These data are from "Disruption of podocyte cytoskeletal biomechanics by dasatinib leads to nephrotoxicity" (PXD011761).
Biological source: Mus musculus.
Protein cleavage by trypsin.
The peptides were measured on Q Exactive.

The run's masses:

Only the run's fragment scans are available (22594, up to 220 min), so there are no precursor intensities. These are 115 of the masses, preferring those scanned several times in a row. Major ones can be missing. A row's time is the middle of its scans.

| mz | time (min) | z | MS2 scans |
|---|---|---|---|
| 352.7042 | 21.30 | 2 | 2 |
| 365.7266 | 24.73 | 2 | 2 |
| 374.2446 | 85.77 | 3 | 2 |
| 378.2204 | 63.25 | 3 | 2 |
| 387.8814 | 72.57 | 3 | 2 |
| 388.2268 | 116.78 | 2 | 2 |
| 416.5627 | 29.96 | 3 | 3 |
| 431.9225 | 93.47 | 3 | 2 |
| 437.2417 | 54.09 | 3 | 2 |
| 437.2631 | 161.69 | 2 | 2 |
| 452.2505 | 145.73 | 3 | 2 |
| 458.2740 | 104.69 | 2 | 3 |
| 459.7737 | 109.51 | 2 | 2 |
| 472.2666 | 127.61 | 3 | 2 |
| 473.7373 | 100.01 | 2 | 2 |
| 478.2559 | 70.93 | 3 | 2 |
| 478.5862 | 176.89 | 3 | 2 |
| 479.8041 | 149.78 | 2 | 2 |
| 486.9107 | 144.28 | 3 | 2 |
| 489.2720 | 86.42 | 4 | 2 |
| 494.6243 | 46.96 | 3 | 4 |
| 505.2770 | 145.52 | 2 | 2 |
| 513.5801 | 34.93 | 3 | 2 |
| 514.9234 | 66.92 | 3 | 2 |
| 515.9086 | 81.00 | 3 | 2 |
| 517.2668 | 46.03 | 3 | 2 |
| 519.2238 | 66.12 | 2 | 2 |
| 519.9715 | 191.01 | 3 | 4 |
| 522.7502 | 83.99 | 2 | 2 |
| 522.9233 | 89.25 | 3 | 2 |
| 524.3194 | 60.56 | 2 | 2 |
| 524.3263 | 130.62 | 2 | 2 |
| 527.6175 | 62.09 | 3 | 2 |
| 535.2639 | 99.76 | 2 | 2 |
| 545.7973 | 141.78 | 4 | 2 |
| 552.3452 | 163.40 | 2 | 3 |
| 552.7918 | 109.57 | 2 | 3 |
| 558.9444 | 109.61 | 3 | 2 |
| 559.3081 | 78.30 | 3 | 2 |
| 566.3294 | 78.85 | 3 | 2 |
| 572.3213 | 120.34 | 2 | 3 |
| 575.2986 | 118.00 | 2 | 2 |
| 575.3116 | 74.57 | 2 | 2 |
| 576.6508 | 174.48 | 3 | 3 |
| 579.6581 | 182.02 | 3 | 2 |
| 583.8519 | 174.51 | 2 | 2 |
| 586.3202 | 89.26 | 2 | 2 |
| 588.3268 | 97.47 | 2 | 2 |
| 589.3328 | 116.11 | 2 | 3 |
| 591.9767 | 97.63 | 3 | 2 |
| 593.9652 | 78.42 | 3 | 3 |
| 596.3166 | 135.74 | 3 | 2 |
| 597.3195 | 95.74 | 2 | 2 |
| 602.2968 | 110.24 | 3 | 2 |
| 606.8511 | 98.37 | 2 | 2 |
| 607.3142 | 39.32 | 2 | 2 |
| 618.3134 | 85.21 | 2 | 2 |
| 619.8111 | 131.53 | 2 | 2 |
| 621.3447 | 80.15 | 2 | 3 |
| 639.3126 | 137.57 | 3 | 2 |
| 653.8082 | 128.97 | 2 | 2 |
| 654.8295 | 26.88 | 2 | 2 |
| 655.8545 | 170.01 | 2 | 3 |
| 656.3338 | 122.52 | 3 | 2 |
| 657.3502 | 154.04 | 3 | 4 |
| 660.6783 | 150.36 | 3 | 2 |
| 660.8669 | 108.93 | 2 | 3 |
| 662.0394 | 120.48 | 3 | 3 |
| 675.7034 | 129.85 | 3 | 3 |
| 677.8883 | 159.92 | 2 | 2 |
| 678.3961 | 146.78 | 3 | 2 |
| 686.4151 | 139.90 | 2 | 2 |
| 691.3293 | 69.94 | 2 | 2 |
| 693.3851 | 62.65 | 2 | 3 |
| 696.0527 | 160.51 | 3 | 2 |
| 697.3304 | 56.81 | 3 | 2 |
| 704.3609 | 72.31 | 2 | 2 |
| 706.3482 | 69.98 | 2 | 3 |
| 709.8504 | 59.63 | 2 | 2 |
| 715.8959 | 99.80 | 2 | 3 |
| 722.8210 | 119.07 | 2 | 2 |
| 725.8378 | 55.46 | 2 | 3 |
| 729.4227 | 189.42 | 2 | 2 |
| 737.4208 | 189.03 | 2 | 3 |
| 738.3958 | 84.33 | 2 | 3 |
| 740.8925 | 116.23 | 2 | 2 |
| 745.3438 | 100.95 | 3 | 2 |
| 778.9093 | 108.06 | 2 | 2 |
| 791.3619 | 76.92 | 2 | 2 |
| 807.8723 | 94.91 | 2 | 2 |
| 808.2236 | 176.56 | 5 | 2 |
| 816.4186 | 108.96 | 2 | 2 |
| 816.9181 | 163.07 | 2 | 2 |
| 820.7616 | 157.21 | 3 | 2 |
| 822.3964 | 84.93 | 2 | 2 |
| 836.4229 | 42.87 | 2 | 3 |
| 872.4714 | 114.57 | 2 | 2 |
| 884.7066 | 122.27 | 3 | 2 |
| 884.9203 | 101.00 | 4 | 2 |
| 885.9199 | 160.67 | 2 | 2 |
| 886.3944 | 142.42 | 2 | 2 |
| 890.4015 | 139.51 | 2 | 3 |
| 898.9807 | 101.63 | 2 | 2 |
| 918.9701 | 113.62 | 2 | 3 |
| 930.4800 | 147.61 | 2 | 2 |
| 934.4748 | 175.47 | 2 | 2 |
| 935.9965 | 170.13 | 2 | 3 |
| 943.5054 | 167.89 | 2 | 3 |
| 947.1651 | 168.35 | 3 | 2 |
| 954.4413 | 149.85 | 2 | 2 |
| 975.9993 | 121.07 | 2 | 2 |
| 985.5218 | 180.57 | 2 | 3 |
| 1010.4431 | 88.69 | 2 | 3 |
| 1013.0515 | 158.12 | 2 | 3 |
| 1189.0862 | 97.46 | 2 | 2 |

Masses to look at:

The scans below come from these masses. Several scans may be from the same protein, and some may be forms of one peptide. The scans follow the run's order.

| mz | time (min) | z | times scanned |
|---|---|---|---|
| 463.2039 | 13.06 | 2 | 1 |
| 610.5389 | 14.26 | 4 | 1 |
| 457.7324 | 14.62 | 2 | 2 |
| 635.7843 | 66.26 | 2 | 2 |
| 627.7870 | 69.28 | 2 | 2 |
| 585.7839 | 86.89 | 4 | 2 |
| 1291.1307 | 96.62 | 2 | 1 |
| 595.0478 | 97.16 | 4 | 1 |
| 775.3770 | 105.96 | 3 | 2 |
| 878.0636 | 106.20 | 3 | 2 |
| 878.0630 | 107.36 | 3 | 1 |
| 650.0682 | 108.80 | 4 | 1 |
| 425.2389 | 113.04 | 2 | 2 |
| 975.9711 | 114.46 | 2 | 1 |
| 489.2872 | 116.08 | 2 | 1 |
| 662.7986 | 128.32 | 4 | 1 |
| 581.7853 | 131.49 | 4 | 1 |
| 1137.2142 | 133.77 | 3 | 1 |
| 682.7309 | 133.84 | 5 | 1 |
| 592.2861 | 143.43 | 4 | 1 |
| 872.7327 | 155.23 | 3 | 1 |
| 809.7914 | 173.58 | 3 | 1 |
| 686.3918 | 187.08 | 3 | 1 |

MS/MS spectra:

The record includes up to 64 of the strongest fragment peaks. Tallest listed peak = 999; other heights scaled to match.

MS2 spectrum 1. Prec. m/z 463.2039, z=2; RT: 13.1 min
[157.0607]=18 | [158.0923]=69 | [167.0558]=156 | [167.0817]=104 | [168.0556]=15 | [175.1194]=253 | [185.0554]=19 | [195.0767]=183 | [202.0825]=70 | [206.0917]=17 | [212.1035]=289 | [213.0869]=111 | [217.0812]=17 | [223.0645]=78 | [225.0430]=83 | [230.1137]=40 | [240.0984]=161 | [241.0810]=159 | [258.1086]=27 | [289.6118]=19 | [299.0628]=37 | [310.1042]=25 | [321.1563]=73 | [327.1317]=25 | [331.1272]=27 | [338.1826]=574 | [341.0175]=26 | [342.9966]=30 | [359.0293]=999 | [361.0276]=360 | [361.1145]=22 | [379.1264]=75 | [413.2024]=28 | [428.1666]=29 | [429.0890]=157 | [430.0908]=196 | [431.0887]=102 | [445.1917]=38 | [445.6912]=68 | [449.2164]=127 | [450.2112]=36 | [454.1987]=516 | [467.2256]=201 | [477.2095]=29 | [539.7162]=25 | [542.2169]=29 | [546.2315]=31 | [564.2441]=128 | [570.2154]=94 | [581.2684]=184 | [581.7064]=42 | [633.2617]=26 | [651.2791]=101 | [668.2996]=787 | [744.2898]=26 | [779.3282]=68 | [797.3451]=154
Interpretation: QESNEYR [confident, 99%]
Protein: Vimentin (Vim, P20152)
Assignments: y1-NH3 158.0923; y1 175.1194; SN internal 202.0825; ES internal 217.0812; a2 230.1137; b2-H2O 240.0984; b2-NH3 241.0810; b2 258.1086; y2-NH3 321.1563; b3-H2O 327.1317; ESN internal 331.1272; y2 338.1826; y3-H2O 449.2164; precursor-H2O(2+) 454.1987; y3 467.2256; y4-NH3 564.2441; b5-H2O 570.2154; y4 581.2684; y5-NH3 651.2791; y5 668.2996; y6-H2O 779.3282; y6 797.3451

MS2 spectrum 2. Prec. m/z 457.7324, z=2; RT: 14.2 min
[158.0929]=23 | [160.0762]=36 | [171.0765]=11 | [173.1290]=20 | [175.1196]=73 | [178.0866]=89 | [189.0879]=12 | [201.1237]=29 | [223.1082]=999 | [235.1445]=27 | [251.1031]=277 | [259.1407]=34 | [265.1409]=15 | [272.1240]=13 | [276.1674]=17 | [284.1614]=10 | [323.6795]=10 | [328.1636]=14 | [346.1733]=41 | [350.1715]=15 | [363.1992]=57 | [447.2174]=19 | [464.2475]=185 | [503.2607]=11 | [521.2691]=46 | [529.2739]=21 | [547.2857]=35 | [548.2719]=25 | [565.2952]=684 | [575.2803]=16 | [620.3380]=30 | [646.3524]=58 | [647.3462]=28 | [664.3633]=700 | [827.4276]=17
Interpretation: SYVTTSTR [confident, 99%]
Protein: Vimentin (Vim, P20152)
Assignments: y1-NH3 158.0929; TS-H2O internal 171.0765; VT-CO internal 173.1290; y1 175.1196; TS internal 189.0879; VT internal 201.1237; a2 223.1082; b2 251.1031; y2-NH3 259.1407; y2 276.1674; y6-H2O(2+) 323.6795; y3-NH3 346.1733; b3 350.1715; y3 363.1992; y4-NH3 447.2174; y4 464.2475; y5-H2O 547.2857; y5-NH3 548.2719; y5 565.2952; y6-H2O 646.3524; y6 664.3633; y7 827.4276

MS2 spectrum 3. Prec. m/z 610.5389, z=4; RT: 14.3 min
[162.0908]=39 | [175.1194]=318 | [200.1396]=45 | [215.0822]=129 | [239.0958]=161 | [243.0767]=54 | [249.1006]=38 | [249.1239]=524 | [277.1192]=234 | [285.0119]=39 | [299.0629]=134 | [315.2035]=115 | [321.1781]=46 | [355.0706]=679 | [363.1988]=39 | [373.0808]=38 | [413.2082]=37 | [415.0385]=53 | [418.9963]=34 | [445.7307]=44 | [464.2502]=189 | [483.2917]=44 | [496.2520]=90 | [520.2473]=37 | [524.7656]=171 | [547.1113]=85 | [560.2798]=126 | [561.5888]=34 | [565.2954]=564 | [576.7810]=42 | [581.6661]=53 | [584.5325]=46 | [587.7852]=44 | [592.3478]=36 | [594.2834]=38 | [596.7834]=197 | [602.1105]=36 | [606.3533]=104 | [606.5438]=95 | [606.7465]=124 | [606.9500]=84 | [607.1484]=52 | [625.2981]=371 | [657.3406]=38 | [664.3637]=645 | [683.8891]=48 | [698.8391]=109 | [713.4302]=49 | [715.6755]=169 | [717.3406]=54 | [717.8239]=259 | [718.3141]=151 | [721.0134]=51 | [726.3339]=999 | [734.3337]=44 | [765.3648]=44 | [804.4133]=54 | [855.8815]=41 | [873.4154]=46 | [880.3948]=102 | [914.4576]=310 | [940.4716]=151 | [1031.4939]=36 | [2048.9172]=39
Against scan 2, the neutral mass is about 1524.68 Da heavier. Recurring here: that scan's y1, y3, y4, y5 and y6.
Interpretation: M[Oxidation]FGGSGTSSRPSSNRSYVTTSTR [probable, 90%]
Protein: Vimentin (Vim, P20152)
Assignments: y1 175.1194; y3 363.1988; y4 464.2502; y5 565.2954; y6 664.3637; y21(3+) 715.6755; y8 914.4576

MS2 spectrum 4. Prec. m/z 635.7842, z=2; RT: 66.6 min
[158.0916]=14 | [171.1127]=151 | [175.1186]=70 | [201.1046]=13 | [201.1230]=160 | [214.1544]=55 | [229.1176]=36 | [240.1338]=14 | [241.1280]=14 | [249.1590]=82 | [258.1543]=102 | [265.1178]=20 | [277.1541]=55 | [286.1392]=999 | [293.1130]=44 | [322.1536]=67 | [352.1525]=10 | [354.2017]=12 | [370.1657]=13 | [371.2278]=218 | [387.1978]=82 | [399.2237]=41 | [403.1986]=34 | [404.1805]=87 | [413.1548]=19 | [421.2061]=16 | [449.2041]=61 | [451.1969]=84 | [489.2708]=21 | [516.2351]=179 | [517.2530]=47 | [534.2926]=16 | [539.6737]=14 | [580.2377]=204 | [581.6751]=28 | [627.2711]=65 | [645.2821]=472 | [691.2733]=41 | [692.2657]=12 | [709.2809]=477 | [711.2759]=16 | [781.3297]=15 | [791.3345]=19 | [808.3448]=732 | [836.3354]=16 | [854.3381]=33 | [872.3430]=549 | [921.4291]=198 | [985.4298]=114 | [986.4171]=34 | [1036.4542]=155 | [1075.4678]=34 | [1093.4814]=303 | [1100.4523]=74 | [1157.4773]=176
Interpretation: LGDLYEEEM[Oxidation]R [confident, 99%]
Protein: Vimentin (Vim, P20152)
Assignments: y1-NH3 158.0916; b2 171.1127; y1 175.1186; DL-CO internal 201.1230; DL internal 229.1176; LY-CO internal 249.1590; y2-CH4SO 258.1543; YE-CO internal 265.1178; LY internal 277.1541; b3 286.1392; YE internal 293.1130; y2 322.1536; a4 371.2278; y3-CH4SO 387.1978; b4 399.2237; GDLY internal 449.2041; y3 451.1969; y4 580.2377; precursor-NH3(2+) 627.2711; y5-CH4SO 645.2821; y5-H2O 691.2733; y5 709.2809; y6-CH4SO 808.3448; y6-H2O 854.3381; y6 872.3430; y7-CH4SO 921.4291; y7 985.4298; y8-CH4SO 1036.4542; y9-CH4SO 1093.4814; y8 1100.4523; y9 1157.4773

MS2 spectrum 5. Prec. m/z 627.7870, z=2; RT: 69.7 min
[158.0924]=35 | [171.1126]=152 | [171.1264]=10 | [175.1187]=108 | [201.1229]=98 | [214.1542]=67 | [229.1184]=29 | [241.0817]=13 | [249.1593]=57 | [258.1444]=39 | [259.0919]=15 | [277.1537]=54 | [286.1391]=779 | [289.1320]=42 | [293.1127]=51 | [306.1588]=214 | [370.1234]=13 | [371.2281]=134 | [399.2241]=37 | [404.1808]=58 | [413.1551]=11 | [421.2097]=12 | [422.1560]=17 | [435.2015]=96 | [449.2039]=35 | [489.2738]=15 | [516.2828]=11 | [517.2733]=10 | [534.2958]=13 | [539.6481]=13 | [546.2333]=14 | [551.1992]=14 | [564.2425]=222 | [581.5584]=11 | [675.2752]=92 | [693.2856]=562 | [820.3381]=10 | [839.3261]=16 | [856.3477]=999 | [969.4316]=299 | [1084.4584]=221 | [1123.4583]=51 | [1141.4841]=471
Against scan 4, this peptide measures about 15.99 Da lighter. The peaks in common include scan 4's b2, b3, b4 and y1. Shifted by that mass: scan 4's y2 to 306.1588, y3 to 435.2015, y4 to 564.2425, y5 to 693.2856, y6 to 856.3477.
Interpretation: LGDLYEEEMR [confident, 99%]
Protein: Vimentin (Vim, P20152)
Assignments: y1-NH3 158.0924; b2 171.1126; y1 175.1187; DL-CO internal 201.1229; DL internal 229.1184; EE-H2O internal 241.0817; LY-CO internal 249.1593; a3 258.1444; EE internal 259.0919; LY internal 277.1537; b3 286.1391; y2-NH3 289.1320; YE internal 293.1127; y2 306.1588; a4 371.2281; b4 399.2241; YEE internal 422.1560; y3 435.2015; GDLY internal 449.2039; y4-H2O 546.2333; YEEE internal 551.1992; y4 564.2425; y5-H2O 675.2752; y5 693.2856; y6-NH3 839.3261; y6 856.3477; y7 969.4316; y8 1084.4584; y9 1141.4841

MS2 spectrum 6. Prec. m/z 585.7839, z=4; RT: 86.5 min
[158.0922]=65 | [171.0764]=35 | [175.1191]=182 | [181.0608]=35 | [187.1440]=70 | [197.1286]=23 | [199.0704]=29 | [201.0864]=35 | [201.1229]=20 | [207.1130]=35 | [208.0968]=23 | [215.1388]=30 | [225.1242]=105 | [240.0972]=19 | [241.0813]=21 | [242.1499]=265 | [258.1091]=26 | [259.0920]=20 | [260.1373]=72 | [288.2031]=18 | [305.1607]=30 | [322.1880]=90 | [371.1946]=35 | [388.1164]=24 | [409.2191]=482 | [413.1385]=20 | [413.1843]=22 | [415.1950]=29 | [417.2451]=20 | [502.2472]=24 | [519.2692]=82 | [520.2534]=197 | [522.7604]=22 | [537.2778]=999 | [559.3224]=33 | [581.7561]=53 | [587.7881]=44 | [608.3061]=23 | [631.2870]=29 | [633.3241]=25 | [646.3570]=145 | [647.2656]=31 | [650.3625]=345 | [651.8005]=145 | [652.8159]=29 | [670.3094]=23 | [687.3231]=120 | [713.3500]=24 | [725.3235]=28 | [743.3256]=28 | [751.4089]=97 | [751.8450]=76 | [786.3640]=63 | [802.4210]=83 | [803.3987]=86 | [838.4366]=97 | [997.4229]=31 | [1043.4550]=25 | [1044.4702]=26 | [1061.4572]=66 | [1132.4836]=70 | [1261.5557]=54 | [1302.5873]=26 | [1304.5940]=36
Interpretation: LQEEM[Oxidation]LQREEAESTLQSFR [confident, 99%]
Protein: Vimentin (Vim, P20152)
Assignments: y1-NH3 158.0922; y1 175.1191; TL-CO internal 187.1440; TL-H2O internal 197.1286; EA internal 201.0864; TL internal 215.1388; b2-NH3 225.1242; QE-H2O internal 240.0972; EE-H2O internal 241.0813; b2 242.1499; QE internal 258.1091; EE internal 259.0920; y4-H2O(2+) 260.1373; y2-NH3 305.1607; y2 322.1880; b3 371.1946; y3 409.2191; REE internal 415.1950; y4-H2O 519.2692; y4-NH3 520.2534; b8(2+) 522.7604; y4 537.2778; b5 647.2656; y5 650.3625; b10(2+) 651.8005; b11(2+) 687.3231; b6-NH3 743.3256; y6 751.4089; b12(2+) 751.8450; b13-H2O(2+) 786.3640; y7 838.4366; b10 1302.5873

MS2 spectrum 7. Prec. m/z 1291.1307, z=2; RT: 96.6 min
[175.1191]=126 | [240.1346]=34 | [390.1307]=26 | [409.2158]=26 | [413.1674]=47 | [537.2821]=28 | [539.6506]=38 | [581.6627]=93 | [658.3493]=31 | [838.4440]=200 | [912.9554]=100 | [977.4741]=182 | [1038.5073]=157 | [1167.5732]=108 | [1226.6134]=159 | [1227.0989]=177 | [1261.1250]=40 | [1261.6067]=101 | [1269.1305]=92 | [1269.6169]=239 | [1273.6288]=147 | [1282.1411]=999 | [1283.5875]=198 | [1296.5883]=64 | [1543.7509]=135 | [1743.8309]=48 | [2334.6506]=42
Compared with scan 6, the neutral mass is about 241.14 Da heavier. The peaks in common include that scan's y1, y3, y4 and y7. Shifted by that mass: scan 6's b10 to 1543.7509 (b12 here).
Interpretation: EKLQEEMLQREEAESTLQSFR [confident, 99%]
Protein: Vimentin (Vim, P20152)
Assignments: y1 175.1191; b2-H2O 240.1346; y3 409.2158; y4 537.2821; y7 838.4440; y15(2+) 912.9554; y16(2+) 977.4741; y9 1038.5073; y10 1167.5732; y20(2+) 1226.6134; precursor-H2O(2+) 1282.1411; y11 1296.5883; b12 1543.7509; b14 1743.8309

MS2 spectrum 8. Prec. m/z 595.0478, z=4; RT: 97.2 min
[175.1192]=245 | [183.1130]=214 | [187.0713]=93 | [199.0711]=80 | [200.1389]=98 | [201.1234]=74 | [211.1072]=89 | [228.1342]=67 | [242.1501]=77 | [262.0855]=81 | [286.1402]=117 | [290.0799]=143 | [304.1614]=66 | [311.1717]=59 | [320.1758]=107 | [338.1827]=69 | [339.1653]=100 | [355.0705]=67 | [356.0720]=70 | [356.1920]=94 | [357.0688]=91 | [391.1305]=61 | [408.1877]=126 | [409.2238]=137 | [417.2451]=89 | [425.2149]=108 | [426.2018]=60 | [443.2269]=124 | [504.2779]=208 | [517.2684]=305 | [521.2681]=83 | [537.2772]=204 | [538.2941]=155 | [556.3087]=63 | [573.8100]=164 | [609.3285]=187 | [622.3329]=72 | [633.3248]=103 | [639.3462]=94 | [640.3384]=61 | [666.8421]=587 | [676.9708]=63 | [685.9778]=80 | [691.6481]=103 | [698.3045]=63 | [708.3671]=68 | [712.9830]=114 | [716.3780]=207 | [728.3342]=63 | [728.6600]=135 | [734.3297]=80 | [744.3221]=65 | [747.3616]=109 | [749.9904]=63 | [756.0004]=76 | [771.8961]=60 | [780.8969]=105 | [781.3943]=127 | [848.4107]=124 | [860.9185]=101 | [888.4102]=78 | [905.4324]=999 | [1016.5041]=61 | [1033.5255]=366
Interpretation: QVQSLTC[Carbamidomethyl]EVDALKGTNESLER [confident, 99%]
Protein: Vimentin (Vim, P20152)
Assignments: y1 175.1192; SL-H2O internal 183.1130; DA internal 187.0713; a2 200.1389; SL internal 201.1234; b2-NH3 211.1072; b2 228.1342; TC[Carbamidomethyl] internal 262.0855; VDA internal 286.1402; C[Carbamidomethyl]E internal 290.0799; y2 304.1614; b3-H2O 338.1827; b3-NH3 339.1653; b3 356.1920; TC[Carbamidomethyl]E internal 391.1305; y3 417.2451; b4-H2O 425.2149; b4-NH3 426.2018; b4 443.2269; y4 504.2779; y9(2+) 517.2684; b5-H2O 538.2941; b5 556.3087; y10(2+) 573.8100; y11(2+) 609.3285; y5 633.3248; b6-H2O 639.3462; y12(2+) 666.8421; y13(2+) 716.3780; y6 747.3616; y14-H2O(2+) 771.8961; y14(2+) 780.8969; y14(2+) isotope 781.3943; y7 848.4107; y15(2+) 860.9185; y8-NH3 888.4102; y8 905.4324; y9-NH3 1016.5041; y9 1033.5255

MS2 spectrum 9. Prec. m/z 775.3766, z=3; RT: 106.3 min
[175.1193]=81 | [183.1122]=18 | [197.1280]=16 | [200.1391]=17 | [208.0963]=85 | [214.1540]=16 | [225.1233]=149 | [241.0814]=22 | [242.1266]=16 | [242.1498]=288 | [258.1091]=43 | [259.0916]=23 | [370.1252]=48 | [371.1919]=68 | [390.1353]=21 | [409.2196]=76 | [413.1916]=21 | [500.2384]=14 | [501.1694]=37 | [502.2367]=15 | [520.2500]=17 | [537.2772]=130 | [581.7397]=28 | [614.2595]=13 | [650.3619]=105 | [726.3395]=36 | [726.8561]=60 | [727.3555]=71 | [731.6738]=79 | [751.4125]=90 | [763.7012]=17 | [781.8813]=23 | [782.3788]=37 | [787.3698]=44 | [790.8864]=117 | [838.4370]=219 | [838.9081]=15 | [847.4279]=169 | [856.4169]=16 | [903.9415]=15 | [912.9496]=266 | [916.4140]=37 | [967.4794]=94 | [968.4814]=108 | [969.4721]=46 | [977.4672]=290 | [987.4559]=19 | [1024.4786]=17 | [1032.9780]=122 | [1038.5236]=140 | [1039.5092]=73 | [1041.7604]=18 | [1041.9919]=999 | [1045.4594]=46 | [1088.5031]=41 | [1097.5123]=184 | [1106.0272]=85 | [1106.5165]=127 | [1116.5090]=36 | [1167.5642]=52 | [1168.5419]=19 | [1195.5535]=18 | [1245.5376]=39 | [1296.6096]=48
Relative to scan 6, the neutral mass is about 16.00 Da lighter. Recurring here: scan 6's b2, b3, y1, y3, y4, y5, y6 and y7.
Interpretation: LQEEMLQREEAESTLQSFR [confident, 99%]
Protein: Vimentin (Vim, P20152)
Assignments: y1 175.1193; a2 214.1540; b2-NH3 225.1233; EE-H2O internal 241.0814; b2 242.1498; QE internal 258.1091; EE internal 259.0916; b3 371.1919; EEM internal 390.1353; y3 409.2196; b4 500.2384; EMLQ internal 502.2367; y4-NH3 520.2500; y4 537.2772; y5 650.3619; b6-H2O 726.3395; y12(2+) 726.8561; y12(2+) isotope 727.3555; y6 751.4125; y13-H2O(2+) 781.8813; y13-NH3(2+) 782.3788; b13(2+) 787.3698; y13(2+) 790.8864; y7 838.4370; y14-NH3(2+) 838.9081; y14(2+) 847.4279; y15-H2O(2+) 903.9415; y15(2+) 912.9496; y8 967.4794; y8 isotope 968.4814; y16(2+) 977.4672; y17-H2O(2+) 1032.9780; y9 1038.5236; y17(2+) 1041.9919; y18-NH3(2+) 1097.5123; y18(2+) 1106.0272; y10 1167.5642; y11 1296.6096

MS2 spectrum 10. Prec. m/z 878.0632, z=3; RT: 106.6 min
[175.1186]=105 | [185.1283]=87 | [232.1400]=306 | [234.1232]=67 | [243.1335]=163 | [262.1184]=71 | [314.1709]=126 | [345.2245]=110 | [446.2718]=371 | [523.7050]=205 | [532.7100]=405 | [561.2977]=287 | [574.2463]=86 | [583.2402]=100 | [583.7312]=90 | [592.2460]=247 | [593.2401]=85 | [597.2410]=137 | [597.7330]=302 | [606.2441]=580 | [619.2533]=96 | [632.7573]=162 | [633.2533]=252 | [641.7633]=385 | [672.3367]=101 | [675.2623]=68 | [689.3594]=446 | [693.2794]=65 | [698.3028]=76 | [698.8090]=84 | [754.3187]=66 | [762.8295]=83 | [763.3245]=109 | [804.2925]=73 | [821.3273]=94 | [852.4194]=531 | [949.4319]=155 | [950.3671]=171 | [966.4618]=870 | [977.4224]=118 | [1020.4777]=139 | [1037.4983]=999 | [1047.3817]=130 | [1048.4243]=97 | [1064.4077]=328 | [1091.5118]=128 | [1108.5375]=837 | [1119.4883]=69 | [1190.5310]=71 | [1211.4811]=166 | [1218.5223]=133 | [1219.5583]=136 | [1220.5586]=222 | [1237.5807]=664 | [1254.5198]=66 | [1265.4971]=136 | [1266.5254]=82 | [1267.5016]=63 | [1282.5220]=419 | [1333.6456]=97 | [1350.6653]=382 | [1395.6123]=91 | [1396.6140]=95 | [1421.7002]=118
Interpretation: QM[Oxidation]REMEENFALEAANYQDTIGR [possible, 60%]; else QMREM[Oxidation]EENFALEAANYQDTIGR [possible, 40%]
These differ only in where the modification sits.
Protein: Vimentin (Vim, P20152)
Assignments (first sequence): y1 175.1186; AL internal 185.1283; y2 232.1400; NF-CO internal 234.1232; LE internal 243.1335; NF internal 262.1184; ALE internal 314.1709; y3 345.2245; y4 446.2718; b8-H2O(2+) 523.7050; b8(2+) 532.7100; y5 561.2977; b9-H2O(2+) 597.2410; b9-NH3(2+) 597.7330; b9(2+) 606.2441; b10-H2O(2+) 632.7573; b10-NH3(2+) 633.2533; b10(2+) 641.7633; y6-NH3 672.3367; b5-NH3 675.2623; y6 689.3594; b11(2+) 698.3028; b11(2+) isotope 698.8090; b12-NH3(2+) 754.3187; b12(2+) 762.8295; b12(2+) isotope 763.3245; b6 821.3273; y7 852.4194; y8-NH3 949.4319; b7 950.3671; y8 966.4618; y9-NH3 1020.4777; y9 1037.4983; b8-NH3 1047.3817; b8 1064.4077; y10-NH3 1091.5118; y10 1108.5375; b9 1211.4811; b10-CH4SO 1218.5223; y11-H2O 1219.5583; y11-NH3 1220.5586; y11 1237.5807; a10 1254.5198; b10-NH3 1265.4971; b10 1282.5220; y12-NH3 1333.6456; y12 1350.6653; b11 1395.6123; b11 isotope 1396.6140; y13 1421.7002

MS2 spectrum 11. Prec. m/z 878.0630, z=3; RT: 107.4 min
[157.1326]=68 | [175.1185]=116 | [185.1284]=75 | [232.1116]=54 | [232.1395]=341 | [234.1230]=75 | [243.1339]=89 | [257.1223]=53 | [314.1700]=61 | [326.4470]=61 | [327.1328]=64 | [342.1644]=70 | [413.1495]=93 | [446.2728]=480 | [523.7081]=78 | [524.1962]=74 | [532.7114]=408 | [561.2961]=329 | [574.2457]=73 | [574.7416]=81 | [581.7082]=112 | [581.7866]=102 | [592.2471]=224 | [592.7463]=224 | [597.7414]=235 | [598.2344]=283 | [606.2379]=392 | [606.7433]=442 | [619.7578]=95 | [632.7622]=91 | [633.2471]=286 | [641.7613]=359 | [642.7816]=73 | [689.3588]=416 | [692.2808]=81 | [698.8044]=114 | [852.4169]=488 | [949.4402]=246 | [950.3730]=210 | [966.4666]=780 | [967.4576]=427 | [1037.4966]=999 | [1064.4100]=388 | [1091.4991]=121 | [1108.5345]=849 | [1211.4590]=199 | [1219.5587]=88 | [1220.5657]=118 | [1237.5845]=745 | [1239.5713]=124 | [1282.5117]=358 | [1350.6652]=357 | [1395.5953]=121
Interpretation: QMREM[Oxidation]EENFALEAANYQDTIGR [possible, 50%]; else QM[Oxidation]REMEENFALEAANYQDTIGR [possible, 50%]
These differ only in where the modification sits.
Protein: Vimentin (Vim, P20152)
Assignments (first sequence): AL-CO internal 157.1326; y1 175.1185; AL internal 185.1284; a2 232.1116; y2 232.1395; LE internal 243.1339; AAN internal 257.1223; ALE internal 314.1700; y4 446.2728; b8-H2O(2+) 523.7081; b8-NH3(2+) 524.1962; b8(2+) 532.7114; y5 561.2961; b9-NH3(2+) 597.7414; b9(2+) 606.2379; b9(2+) isotope 606.7433; b10-H2O(2+) 632.7622; b10-NH3(2+) 633.2471; b10(2+) 641.7613; y6 689.3588; b5 692.2808; y7 852.4169; y8-NH3 949.4402; b7 950.3730; y8 966.4666; y9 1037.4966; b8 1064.4100; y10-NH3 1091.4991; y10 1108.5345; b9 1211.4590; y11-H2O 1219.5587; y11-NH3 1220.5657; y11 1237.5845; b10 1282.5117; y12 1350.6652; b11 1395.5953

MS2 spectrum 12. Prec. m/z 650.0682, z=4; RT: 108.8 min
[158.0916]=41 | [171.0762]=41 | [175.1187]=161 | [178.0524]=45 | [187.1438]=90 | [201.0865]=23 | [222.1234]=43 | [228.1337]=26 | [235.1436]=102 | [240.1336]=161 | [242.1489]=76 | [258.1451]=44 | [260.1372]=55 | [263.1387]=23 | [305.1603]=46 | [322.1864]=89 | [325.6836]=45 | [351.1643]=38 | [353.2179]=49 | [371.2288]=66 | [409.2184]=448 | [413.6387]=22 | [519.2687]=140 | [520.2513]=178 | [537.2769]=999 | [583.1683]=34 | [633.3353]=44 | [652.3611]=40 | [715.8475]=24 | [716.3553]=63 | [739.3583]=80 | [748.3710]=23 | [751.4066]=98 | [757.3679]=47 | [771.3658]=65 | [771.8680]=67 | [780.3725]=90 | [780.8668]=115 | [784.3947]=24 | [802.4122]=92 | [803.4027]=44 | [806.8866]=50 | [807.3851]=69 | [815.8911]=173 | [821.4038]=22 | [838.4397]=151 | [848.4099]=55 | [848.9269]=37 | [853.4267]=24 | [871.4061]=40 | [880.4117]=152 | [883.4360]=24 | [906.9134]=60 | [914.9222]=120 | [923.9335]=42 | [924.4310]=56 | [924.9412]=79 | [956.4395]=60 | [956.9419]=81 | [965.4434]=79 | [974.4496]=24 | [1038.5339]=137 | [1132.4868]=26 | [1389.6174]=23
Relative to scan 7, this peptide measures about 16.00 Da heavier. Shared peaks include scan 7's y1, y3, y4 and y7.
Interpretation: EKLQEEM[Oxidation]LQREEAESTLQSFR [confident, 99%]
Protein: Vimentin (Vim, P20152)
Assignments: y1-NH3 158.0916; y1 175.1187; EA internal 201.0865; b2-H2O 240.1336; LQ internal 242.1489; b2 258.1451; y4-H2O(2+) 260.1372; y2-NH3 305.1603; y2 322.1864; y5(2+) 325.6836; b3-H2O 353.2179; b3 371.2288; y3 409.2184; y4-H2O 519.2687; y4-NH3 520.2513; y4 537.2769; y5-NH3 633.3353; b11(2+) 715.8475; b6-H2O 739.3583; y6 751.4066; b6 757.3679; b12-H2O(2+) 771.3658; b12-H2O(2+) isotope 771.8680; b12(2+) 780.3725; b13-H2O(2+) 806.8866; b13-NH3(2+) 807.3851; b13(2+) 815.8911; y7-NH3 821.4038; y7 838.4397; b14-H2O(2+) 871.4061; b14(2+) 880.4117; b15-H2O(2+) 914.9222; b15(2+) 923.9335; b15(2+) isotope 924.4310; b16-H2O(2+) 965.4434; b16(2+) 974.4496

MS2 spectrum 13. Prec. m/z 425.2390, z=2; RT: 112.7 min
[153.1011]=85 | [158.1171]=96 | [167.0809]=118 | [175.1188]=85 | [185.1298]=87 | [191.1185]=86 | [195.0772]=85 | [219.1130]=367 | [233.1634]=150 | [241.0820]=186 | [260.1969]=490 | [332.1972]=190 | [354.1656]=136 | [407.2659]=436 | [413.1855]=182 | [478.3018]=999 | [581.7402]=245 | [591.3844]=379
Interpretation: EEIAFLK [possible, 60%]; else EELAFLK [unlikely, 35%]
Leucine and isoleucine cannot be told apart here.
Protein: Vimentin (Vim, P20152) (or a close relative)
Assignments (first sequence): IA internal 185.1298; AF-CO internal 191.1185; AF internal 219.1130; b2-H2O 241.0820; y2 260.1969; IAF internal 332.1972; b3-H2O 354.1656; y3 407.2659; y4 478.3018; y5 591.3844

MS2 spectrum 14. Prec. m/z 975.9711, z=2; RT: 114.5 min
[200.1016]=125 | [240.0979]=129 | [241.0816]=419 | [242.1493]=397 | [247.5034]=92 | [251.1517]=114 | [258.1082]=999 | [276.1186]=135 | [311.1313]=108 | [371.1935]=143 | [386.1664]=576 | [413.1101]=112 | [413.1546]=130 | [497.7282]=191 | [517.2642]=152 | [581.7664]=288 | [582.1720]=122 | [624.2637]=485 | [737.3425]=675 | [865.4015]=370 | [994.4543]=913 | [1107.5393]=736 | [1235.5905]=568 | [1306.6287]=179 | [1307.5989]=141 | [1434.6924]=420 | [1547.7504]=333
Interpretation: LHDEEIQELQAQIQEQ [confident, 99%]
Protein: Vimentin (Vim, P20152)
Assignments: QA internal 200.1016; IQ internal 242.1493; b2 251.1517; y2-H2O 258.1082; y2 276.1186; EIQ internal 371.1935; y3-H2O 386.1664; b8(2+) 497.7282; y4 517.2642; b5 624.2637; b6 737.3425; b7 865.4015; b8 994.4543; b9 1107.5393; b10 1235.5905; b11 1306.6287; b12 1434.6924; b13 1547.7504

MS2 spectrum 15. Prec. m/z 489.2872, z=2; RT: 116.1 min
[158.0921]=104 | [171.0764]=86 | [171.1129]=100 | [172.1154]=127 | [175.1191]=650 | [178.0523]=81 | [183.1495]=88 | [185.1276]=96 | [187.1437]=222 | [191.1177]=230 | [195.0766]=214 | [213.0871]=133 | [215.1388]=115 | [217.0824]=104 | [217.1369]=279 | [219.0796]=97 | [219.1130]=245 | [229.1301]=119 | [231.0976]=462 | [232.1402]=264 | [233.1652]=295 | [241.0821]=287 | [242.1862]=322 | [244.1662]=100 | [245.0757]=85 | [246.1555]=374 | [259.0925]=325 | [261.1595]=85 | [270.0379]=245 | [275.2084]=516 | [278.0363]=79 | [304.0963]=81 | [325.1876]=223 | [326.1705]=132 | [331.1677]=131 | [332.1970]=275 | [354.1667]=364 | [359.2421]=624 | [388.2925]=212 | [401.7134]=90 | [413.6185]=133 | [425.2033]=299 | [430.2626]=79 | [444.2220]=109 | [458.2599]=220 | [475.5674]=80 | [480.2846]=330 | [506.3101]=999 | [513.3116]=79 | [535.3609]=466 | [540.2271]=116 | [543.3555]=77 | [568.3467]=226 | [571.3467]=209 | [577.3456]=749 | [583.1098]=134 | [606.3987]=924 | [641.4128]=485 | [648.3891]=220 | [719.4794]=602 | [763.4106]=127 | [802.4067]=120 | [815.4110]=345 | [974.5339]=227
Interpretation: EEIAFLKK [possible, 60%]; else EELAFLKK [unlikely, 35%]
Leucine and isoleucine cannot be told apart here.
Protein: Vimentin (Vim, P20152) (or a close relative)
Assignments (first sequence): a2 231.0976; b2-H2O 241.0821; b2 259.0925; y2 275.2084; IAF internal 332.1970; b3-H2O 354.1667; y3 388.2925; b4-H2O 425.2033; precursor-H2O(2+) 480.2846; y4 535.3609; y5 606.3987; y6 719.4794
Probable co-eluting peptide: KISEIEDAAFLAR/3 at m/z 488.27, with y1 175.1191; b2 242.1862; y2 246.1555; y3 359.2421; b4 458.2599; y4 506.3101; b5 571.3467; y5 577.3456; y7 763.4106; b7 815.4110

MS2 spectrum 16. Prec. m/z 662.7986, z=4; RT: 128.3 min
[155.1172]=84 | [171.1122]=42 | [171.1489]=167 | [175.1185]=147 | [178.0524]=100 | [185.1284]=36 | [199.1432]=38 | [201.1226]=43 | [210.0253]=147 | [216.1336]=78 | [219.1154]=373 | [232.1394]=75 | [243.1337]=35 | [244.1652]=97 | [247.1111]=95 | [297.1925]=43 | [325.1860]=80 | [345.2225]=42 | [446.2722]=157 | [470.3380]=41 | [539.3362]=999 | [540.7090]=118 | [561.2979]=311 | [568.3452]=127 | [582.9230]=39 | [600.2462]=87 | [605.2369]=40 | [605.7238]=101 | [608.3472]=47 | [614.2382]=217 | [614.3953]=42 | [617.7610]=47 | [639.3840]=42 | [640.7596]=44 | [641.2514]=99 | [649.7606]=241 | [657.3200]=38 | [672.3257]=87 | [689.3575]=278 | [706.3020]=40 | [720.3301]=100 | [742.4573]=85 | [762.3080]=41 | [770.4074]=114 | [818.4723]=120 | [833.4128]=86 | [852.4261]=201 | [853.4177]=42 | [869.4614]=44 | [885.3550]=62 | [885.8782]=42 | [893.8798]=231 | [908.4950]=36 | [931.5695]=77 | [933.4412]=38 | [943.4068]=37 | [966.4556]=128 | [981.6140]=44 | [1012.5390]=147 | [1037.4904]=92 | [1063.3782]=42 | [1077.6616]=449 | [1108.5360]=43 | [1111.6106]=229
Interpretation: QM[Oxidation]REM[Oxidation]EENFALEAANYQDTIGR [confident, 99%]
Protein: Vimentin (Vim, P20152)
Assignments: y1 175.1185; y2 232.1394; y3 345.2225; y4 446.2722; b8(2+) 540.7090; y5 561.2979; b9-H2O(2+) 605.2369; b9-NH3(2+) 605.7238; b9(2+) 614.2382; b10-H2O(2+) 640.7596; b10-NH3(2+) 641.2514; b10(2+) 649.7606; y6-NH3 672.3257; y6 689.3575; b11(2+) 706.3020; b12-NH3(2+) 762.3080; y7 852.4261; y8 966.4556; y9 1037.4904; b8-NH3 1063.3782; y10 1108.5360

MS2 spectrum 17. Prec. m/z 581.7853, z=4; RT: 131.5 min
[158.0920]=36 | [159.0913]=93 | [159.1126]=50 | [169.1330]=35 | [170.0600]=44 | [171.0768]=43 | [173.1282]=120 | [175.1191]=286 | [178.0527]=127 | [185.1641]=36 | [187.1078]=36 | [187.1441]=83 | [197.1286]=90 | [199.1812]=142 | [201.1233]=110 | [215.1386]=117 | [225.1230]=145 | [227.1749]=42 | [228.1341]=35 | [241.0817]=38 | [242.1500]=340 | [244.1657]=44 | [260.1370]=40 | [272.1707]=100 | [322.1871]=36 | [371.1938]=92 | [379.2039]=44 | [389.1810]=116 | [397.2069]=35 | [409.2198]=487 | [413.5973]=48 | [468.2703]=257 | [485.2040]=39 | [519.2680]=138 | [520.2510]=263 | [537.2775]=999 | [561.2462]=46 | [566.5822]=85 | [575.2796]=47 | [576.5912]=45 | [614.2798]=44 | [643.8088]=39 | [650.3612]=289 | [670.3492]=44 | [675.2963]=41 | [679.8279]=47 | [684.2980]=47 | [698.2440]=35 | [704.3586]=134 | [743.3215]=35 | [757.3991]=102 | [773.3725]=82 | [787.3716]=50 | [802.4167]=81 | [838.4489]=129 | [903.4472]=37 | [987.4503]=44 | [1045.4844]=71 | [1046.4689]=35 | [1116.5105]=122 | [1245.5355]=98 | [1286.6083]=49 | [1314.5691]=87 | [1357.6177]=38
Same neutral mass as scan 9, at another charge, but 25 min later. Recurring here: that scan's b2, b3, b13(2+), y1, y3, y4, y5 and y7.
Interpretation: LQEEMLQREEAESTLQSFR [confident, 99%]
Protein: Vimentin (Vim, P20152)
Assignments: y1-NH3 158.0920; y1 175.1191; TL-CO internal 187.1441; TL-H2O internal 197.1286; TL internal 215.1386; b2-NH3 225.1230; b2 242.1500; y4-H2O(2+) 260.1370; y2 322.1871; b3 371.1938; y3 409.2198; y4-H2O 519.2680; y4-NH3 520.2510; y4 537.2775; y10-H2O(2+) 575.2796; b10(2+) 643.8088; y5 650.3612; b13(2+) 787.3716; y7 838.4489; b10 1286.6083

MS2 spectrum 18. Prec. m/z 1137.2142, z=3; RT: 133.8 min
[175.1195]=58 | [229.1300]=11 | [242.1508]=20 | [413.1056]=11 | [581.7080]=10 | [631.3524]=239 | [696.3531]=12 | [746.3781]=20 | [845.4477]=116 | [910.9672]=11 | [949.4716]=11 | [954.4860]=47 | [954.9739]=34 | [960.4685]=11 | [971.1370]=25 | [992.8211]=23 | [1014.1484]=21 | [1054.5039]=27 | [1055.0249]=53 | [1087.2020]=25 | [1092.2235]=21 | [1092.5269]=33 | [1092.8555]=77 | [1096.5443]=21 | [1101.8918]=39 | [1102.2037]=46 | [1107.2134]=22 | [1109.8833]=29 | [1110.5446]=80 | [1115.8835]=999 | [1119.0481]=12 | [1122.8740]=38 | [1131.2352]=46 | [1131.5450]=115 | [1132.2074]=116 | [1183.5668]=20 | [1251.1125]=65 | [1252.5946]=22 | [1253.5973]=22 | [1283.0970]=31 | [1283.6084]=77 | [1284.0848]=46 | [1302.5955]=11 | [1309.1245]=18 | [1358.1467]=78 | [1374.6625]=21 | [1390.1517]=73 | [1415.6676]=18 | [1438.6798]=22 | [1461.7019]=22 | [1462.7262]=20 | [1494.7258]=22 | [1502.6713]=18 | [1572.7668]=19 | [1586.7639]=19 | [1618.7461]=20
Against scan 6, the neutral mass is about 1069.51 Da heavier. Recurring here: that scan's b2, b10 and y1.
Interpretation: LQEEM[Oxidation]LQREEAESTLQSFRQDVDNASLAR [probable, 90%]
Protein: Vimentin (Vim, P20152)
Assignments: y1 175.1195; y2-NH3 229.1300; b2 242.1508; y6 631.3524; y12(2+) 696.3531; y7 746.3781; y8 845.4477; y16(2+) 910.9672; y17(2+) 954.4860; y9 960.4685; y19(2+) 1054.5039; y20-NH3(2+) 1110.5446; precursor-CH4SO(3+) 1115.8835; y20(2+) 1119.0481; precursor-NH3(3+) 1131.5450; y21(2+) 1183.5668; y22-H2O(2+) 1252.5946; b21(2+) 1283.0970; b21(2+) isotope 1283.6084; b10 1302.5955; y12-NH3 1374.6625; b23(2+) 1390.1517; b24-NH3(2+) 1438.6798; y13-NH3 1461.7019; b12 1502.6713

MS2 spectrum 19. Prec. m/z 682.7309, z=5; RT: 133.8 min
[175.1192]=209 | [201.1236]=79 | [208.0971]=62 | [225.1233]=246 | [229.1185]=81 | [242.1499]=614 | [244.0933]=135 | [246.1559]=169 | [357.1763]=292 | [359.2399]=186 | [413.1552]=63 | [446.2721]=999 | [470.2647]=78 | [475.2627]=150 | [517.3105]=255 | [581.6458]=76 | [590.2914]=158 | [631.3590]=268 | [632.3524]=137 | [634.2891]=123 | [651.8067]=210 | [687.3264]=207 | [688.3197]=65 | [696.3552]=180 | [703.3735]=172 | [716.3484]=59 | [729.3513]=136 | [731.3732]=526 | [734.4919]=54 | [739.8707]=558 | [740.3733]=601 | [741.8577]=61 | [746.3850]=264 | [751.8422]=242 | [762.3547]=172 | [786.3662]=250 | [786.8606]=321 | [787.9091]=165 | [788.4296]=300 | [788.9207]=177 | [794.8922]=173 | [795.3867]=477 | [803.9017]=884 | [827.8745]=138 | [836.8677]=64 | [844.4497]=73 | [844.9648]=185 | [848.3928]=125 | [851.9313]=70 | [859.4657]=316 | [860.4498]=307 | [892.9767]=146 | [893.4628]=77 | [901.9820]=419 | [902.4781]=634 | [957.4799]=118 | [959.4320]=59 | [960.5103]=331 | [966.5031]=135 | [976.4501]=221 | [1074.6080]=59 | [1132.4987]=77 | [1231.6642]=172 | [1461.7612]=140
Same neutral mass as scan 18, in a different charge state and at about the same time. Shared peaks include that scan's b2, y1, y6, y7 and y12(2+).
Interpretation: LQEEM[Oxidation]LQREEAESTLQSFRQDVDNASLAR [confident, 99%]
Protein: Vimentin (Vim, P20152)
Assignments: y1 175.1192; SL internal 201.1236; b2-NH3 225.1233; b2 242.1499; QD internal 244.0933; y2 246.1559; y3 359.2399; y4 446.2721; y5 517.3105; y6 631.3590; b10(2+) 651.8067; b11(2+) 687.3264; y12(2+) 696.3552; y7-NH3 729.3513; y13(2+) 739.8707; y13(2+) isotope 740.3733; y7 746.3850; b12(2+) 751.8422; y14-H2O(2+) 794.8922; y14-NH3(2+) 795.3867; y14(2+) 803.9017; y15-NH3(2+) 851.9313; y15(2+) 860.4498

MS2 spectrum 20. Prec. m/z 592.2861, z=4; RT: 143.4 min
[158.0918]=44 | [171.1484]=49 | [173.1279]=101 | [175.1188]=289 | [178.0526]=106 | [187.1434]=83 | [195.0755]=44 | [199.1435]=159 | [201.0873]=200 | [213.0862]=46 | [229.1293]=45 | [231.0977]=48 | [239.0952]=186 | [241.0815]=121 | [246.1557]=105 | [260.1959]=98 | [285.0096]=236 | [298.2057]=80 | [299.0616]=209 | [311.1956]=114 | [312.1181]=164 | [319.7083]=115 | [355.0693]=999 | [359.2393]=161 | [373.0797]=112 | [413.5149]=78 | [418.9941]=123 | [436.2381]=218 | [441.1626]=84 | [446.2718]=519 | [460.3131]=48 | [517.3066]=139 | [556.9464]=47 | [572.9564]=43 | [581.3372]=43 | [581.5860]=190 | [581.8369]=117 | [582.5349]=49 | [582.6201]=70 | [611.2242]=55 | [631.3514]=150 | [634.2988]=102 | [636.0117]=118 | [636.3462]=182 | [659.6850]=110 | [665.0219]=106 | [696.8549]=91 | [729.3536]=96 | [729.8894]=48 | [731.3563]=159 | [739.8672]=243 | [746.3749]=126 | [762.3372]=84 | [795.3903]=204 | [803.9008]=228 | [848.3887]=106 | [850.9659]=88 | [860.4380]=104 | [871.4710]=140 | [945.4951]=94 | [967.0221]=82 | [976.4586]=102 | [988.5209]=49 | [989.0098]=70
Relative to scan 19, this peptide measures about 1043.50 Da lighter. The peaks in common include that scan's y3, y4, y5, y6, y7, y13(2+), y14(2+) and y15(2+).
Interpretation: EEAESTLQSFRQDVDNASLAR [confident, 99%]
Protein: Vimentin (Vim, P20152)
Assignments: y1-NH3 158.0918; y1 175.1188; y2-NH3 229.1293; a2 231.0977; b2-H2O 241.0815; y2 246.1557; b3-H2O 312.1181; y3 359.2393; b4-H2O 441.1626; y4 446.2718; y5 517.3066; y6 631.3514; y7-NH3 729.3536; y13-NH3(2+) 731.3563; y13(2+) 739.8672; y7 746.3749; y14-NH3(2+) 795.3903; y14(2+) 803.9008; y15(2+) 860.4380

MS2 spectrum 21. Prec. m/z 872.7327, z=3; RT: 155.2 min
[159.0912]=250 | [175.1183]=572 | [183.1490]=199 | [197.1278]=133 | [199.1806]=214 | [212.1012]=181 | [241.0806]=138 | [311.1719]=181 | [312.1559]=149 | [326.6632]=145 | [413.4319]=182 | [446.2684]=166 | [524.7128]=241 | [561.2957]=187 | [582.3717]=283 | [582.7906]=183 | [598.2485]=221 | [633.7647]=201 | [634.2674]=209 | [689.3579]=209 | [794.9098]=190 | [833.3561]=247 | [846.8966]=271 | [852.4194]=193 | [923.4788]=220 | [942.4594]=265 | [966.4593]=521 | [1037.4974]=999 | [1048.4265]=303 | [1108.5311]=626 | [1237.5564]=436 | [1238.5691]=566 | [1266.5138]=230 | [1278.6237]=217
Relative to scan 16, this peptide measures about 31.99 Da lighter. Shared peaks include that scan's y1, y4, y5, y6, y7, y8, y9 and y10. Shifted by that mass, divided by the ion's charge: scan 16's b8(2+) to 524.7128, b9(2+) to 598.2485, b10(2+) to 633.7647.
Interpretation: QMREMEENFALEAANYQDTIGR [confident, 99%]
Protein: Vimentin (Vim, P20152)
Assignments: y1 175.1183; y4 446.2684; b8(2+) 524.7128; y5 561.2957; b9(2+) 598.2485; b10(2+) 633.7647; b10(2+) isotope 634.2674; y6 689.3579; y7 852.4194; y8 966.4593; y9 1037.4974; b8 1048.4265; y10 1108.5311; y11 1237.5564; y11 isotope 1238.5691; b10 1266.5138

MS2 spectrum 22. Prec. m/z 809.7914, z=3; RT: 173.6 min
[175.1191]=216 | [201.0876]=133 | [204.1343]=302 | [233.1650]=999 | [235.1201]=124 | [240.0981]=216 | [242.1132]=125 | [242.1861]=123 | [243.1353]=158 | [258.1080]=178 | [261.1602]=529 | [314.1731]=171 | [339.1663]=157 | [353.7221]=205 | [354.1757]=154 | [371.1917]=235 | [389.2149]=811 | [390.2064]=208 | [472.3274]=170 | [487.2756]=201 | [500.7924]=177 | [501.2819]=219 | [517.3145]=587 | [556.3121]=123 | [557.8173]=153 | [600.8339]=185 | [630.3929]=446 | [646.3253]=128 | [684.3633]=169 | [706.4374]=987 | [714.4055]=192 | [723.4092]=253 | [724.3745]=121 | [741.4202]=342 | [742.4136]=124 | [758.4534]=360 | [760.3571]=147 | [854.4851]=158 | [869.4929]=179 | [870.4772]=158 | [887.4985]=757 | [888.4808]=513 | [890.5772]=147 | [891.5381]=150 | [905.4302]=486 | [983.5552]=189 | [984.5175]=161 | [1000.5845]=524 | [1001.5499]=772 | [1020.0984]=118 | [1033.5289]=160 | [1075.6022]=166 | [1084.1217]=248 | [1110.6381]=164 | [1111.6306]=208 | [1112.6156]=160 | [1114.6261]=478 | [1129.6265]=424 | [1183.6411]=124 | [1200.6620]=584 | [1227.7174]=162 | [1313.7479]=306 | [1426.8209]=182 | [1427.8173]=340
Interpretation: FLEQQNKILLAELEQLKGQGK [confident, 99%]
Protein: Vimentin (Vim, P20152)
Assignments: AE internal 201.0876; y2 204.1343; a2 233.1650; EQ-H2O internal 240.0981; KI internal 242.1861; LE internal 243.1353; EQ internal 258.1080; b2 261.1602; LAE internal 314.1731; LEQ internal 371.1917; y4 389.2149; b3 390.2064; y9(2+) 500.7924; b8(2+) 501.2819; y5 517.3145; y10-H2O(2+) 556.3121; b9(2+) 557.8173; y11(2+) 600.8339; y6 630.3929; b5 646.3253; b12(2+) 714.4055; y7-NH3 741.4202; y7 758.4534; b6 760.3571; y8-H2O 869.4929; y8-NH3 870.4772; y8 887.4985; y16(2+) 891.5381; y9-NH3 983.5552; b8-NH3 984.5175; y9 1000.5845; b8 1001.5499; b17(2+) 1020.0984; y19-NH3(2+) 1075.6022; y19(2+) 1084.1217; y10-H2O 1111.6306; b19(2+) 1112.6156; b9 1114.6261; y10 1129.6265; y11-NH3 1183.6411; y11 1200.6620; b10 1227.7174; y12 1313.7479; y13 1426.8209; b12 1427.8173

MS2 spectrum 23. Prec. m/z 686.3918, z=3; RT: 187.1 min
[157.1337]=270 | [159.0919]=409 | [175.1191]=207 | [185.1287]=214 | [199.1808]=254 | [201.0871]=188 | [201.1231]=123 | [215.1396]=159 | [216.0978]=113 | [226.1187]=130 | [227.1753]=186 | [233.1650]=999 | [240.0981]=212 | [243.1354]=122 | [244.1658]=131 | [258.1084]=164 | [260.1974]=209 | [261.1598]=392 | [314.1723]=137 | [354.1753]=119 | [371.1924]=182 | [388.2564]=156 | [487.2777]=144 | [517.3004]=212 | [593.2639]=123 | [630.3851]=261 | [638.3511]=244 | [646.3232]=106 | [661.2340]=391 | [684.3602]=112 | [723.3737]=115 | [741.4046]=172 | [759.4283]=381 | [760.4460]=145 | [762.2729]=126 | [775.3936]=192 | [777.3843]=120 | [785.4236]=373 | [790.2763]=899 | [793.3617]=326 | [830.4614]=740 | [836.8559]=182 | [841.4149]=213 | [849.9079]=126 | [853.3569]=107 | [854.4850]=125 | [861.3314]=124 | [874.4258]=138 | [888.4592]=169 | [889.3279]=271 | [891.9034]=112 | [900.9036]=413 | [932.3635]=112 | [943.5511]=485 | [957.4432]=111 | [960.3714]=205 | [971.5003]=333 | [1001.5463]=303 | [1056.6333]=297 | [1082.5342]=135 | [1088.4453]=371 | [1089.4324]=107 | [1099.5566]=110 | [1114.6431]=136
Relative to scan 22, the neutral mass is about 370.20 Da lighter. Recurring here: that scan's b2, b5 and b8. Shifted by that mass: scan 22's y6 to 260.1974 (y2 here), y7 to 388.2564 (y3 here), y8 to 517.3004 (y4 here), y9 to 630.3851 (y5 here), y10 to 759.4283 (y6 here).
Interpretation: FLEQQNKILLAELEQLK [confident, 99%]
Protein: Vimentin (Vim, P20152)
Assignments: a2 233.1650; y2 260.1974; b2 261.1598; LAE internal 314.1723; LEQ internal 371.1924; y3 388.2564; y4 517.3004; y5 630.3851; b5 646.3232; y6 759.4283; y7 830.4614; b7 888.4592; y8 943.5511; b8 1001.5463; y9 1056.6333

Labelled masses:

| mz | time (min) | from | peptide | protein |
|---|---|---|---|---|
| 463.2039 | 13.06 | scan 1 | QESNEYR | Vim |
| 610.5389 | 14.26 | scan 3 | M[Oxidation]FGGSGTSSRPSSNRSYVTTSTR | Vim |
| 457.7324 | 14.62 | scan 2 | SYVTTSTR | Vim |
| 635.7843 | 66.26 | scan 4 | LGDLYEEEM[Oxidation]R | Vim |
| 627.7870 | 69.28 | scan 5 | LGDLYEEEMR | Vim |
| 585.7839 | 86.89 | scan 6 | LQEEM[Oxidation]LQREEAESTLQSFR | Vim |
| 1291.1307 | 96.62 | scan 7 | EKLQEEMLQREEAESTLQSFR | Vim |
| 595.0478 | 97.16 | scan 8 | QVQSLTC[Carbamidomethyl]EVDALKGTNESLER | Vim |
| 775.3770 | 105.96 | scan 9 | LQEEMLQREEAESTLQSFR | Vim |
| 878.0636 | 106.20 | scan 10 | QM[Oxidation]REMEENFALEAANYQDTIGR (site uncertain) | Vim |
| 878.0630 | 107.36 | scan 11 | QMREM[Oxidation]EENFALEAANYQDTIGR (site uncertain) | Vim |
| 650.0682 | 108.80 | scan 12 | EKLQEEM[Oxidation]LQREEAESTLQSFR | Vim |
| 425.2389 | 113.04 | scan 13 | EEIAFLK (I or L uncertain) | Vim (or a close relative) |
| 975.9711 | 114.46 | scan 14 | LHDEEIQELQAQIQEQ | Vim |
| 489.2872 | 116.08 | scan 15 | EEIAFLKK (I or L uncertain) | Vim (or a close relative) |
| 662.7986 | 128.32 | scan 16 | QM[Oxidation]REM[Oxidation]EENFALEAANYQDTIGR | Vim |
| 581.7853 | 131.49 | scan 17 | LQEEMLQREEAESTLQSFR | Vim |
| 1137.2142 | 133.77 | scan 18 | LQEEM[Oxidation]LQREEAESTLQSFRQDVDNASLAR | Vim |
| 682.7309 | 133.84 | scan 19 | LQEEM[Oxidation]LQREEAESTLQSFRQDVDNASLAR | Vim |
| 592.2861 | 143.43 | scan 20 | EEAESTLQSFRQDVDNASLAR | Vim |
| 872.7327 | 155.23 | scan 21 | QMREMEENFALEAANYQDTIGR | Vim |
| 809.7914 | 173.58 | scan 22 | FLEQQNKILLAELEQLKGQGK | Vim |
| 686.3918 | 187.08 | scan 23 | FLEQQNKILLAELEQLK | Vim |

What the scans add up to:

- Scans 1, 2, 3, 4, 5, 6, 7, 8, 9, 10, 11, 12, 13, 14, 15, 16, 17, 18, 19, 20, 21, 22 and 23: 15 peptides of Vimentin (Vim, P20152). These scans cover residues 14-36, 123-143, 146-155, 187-217, 229-252, 314-320 and 322-364 of its 466 residues. 2 of the peptides could also come from a close relative.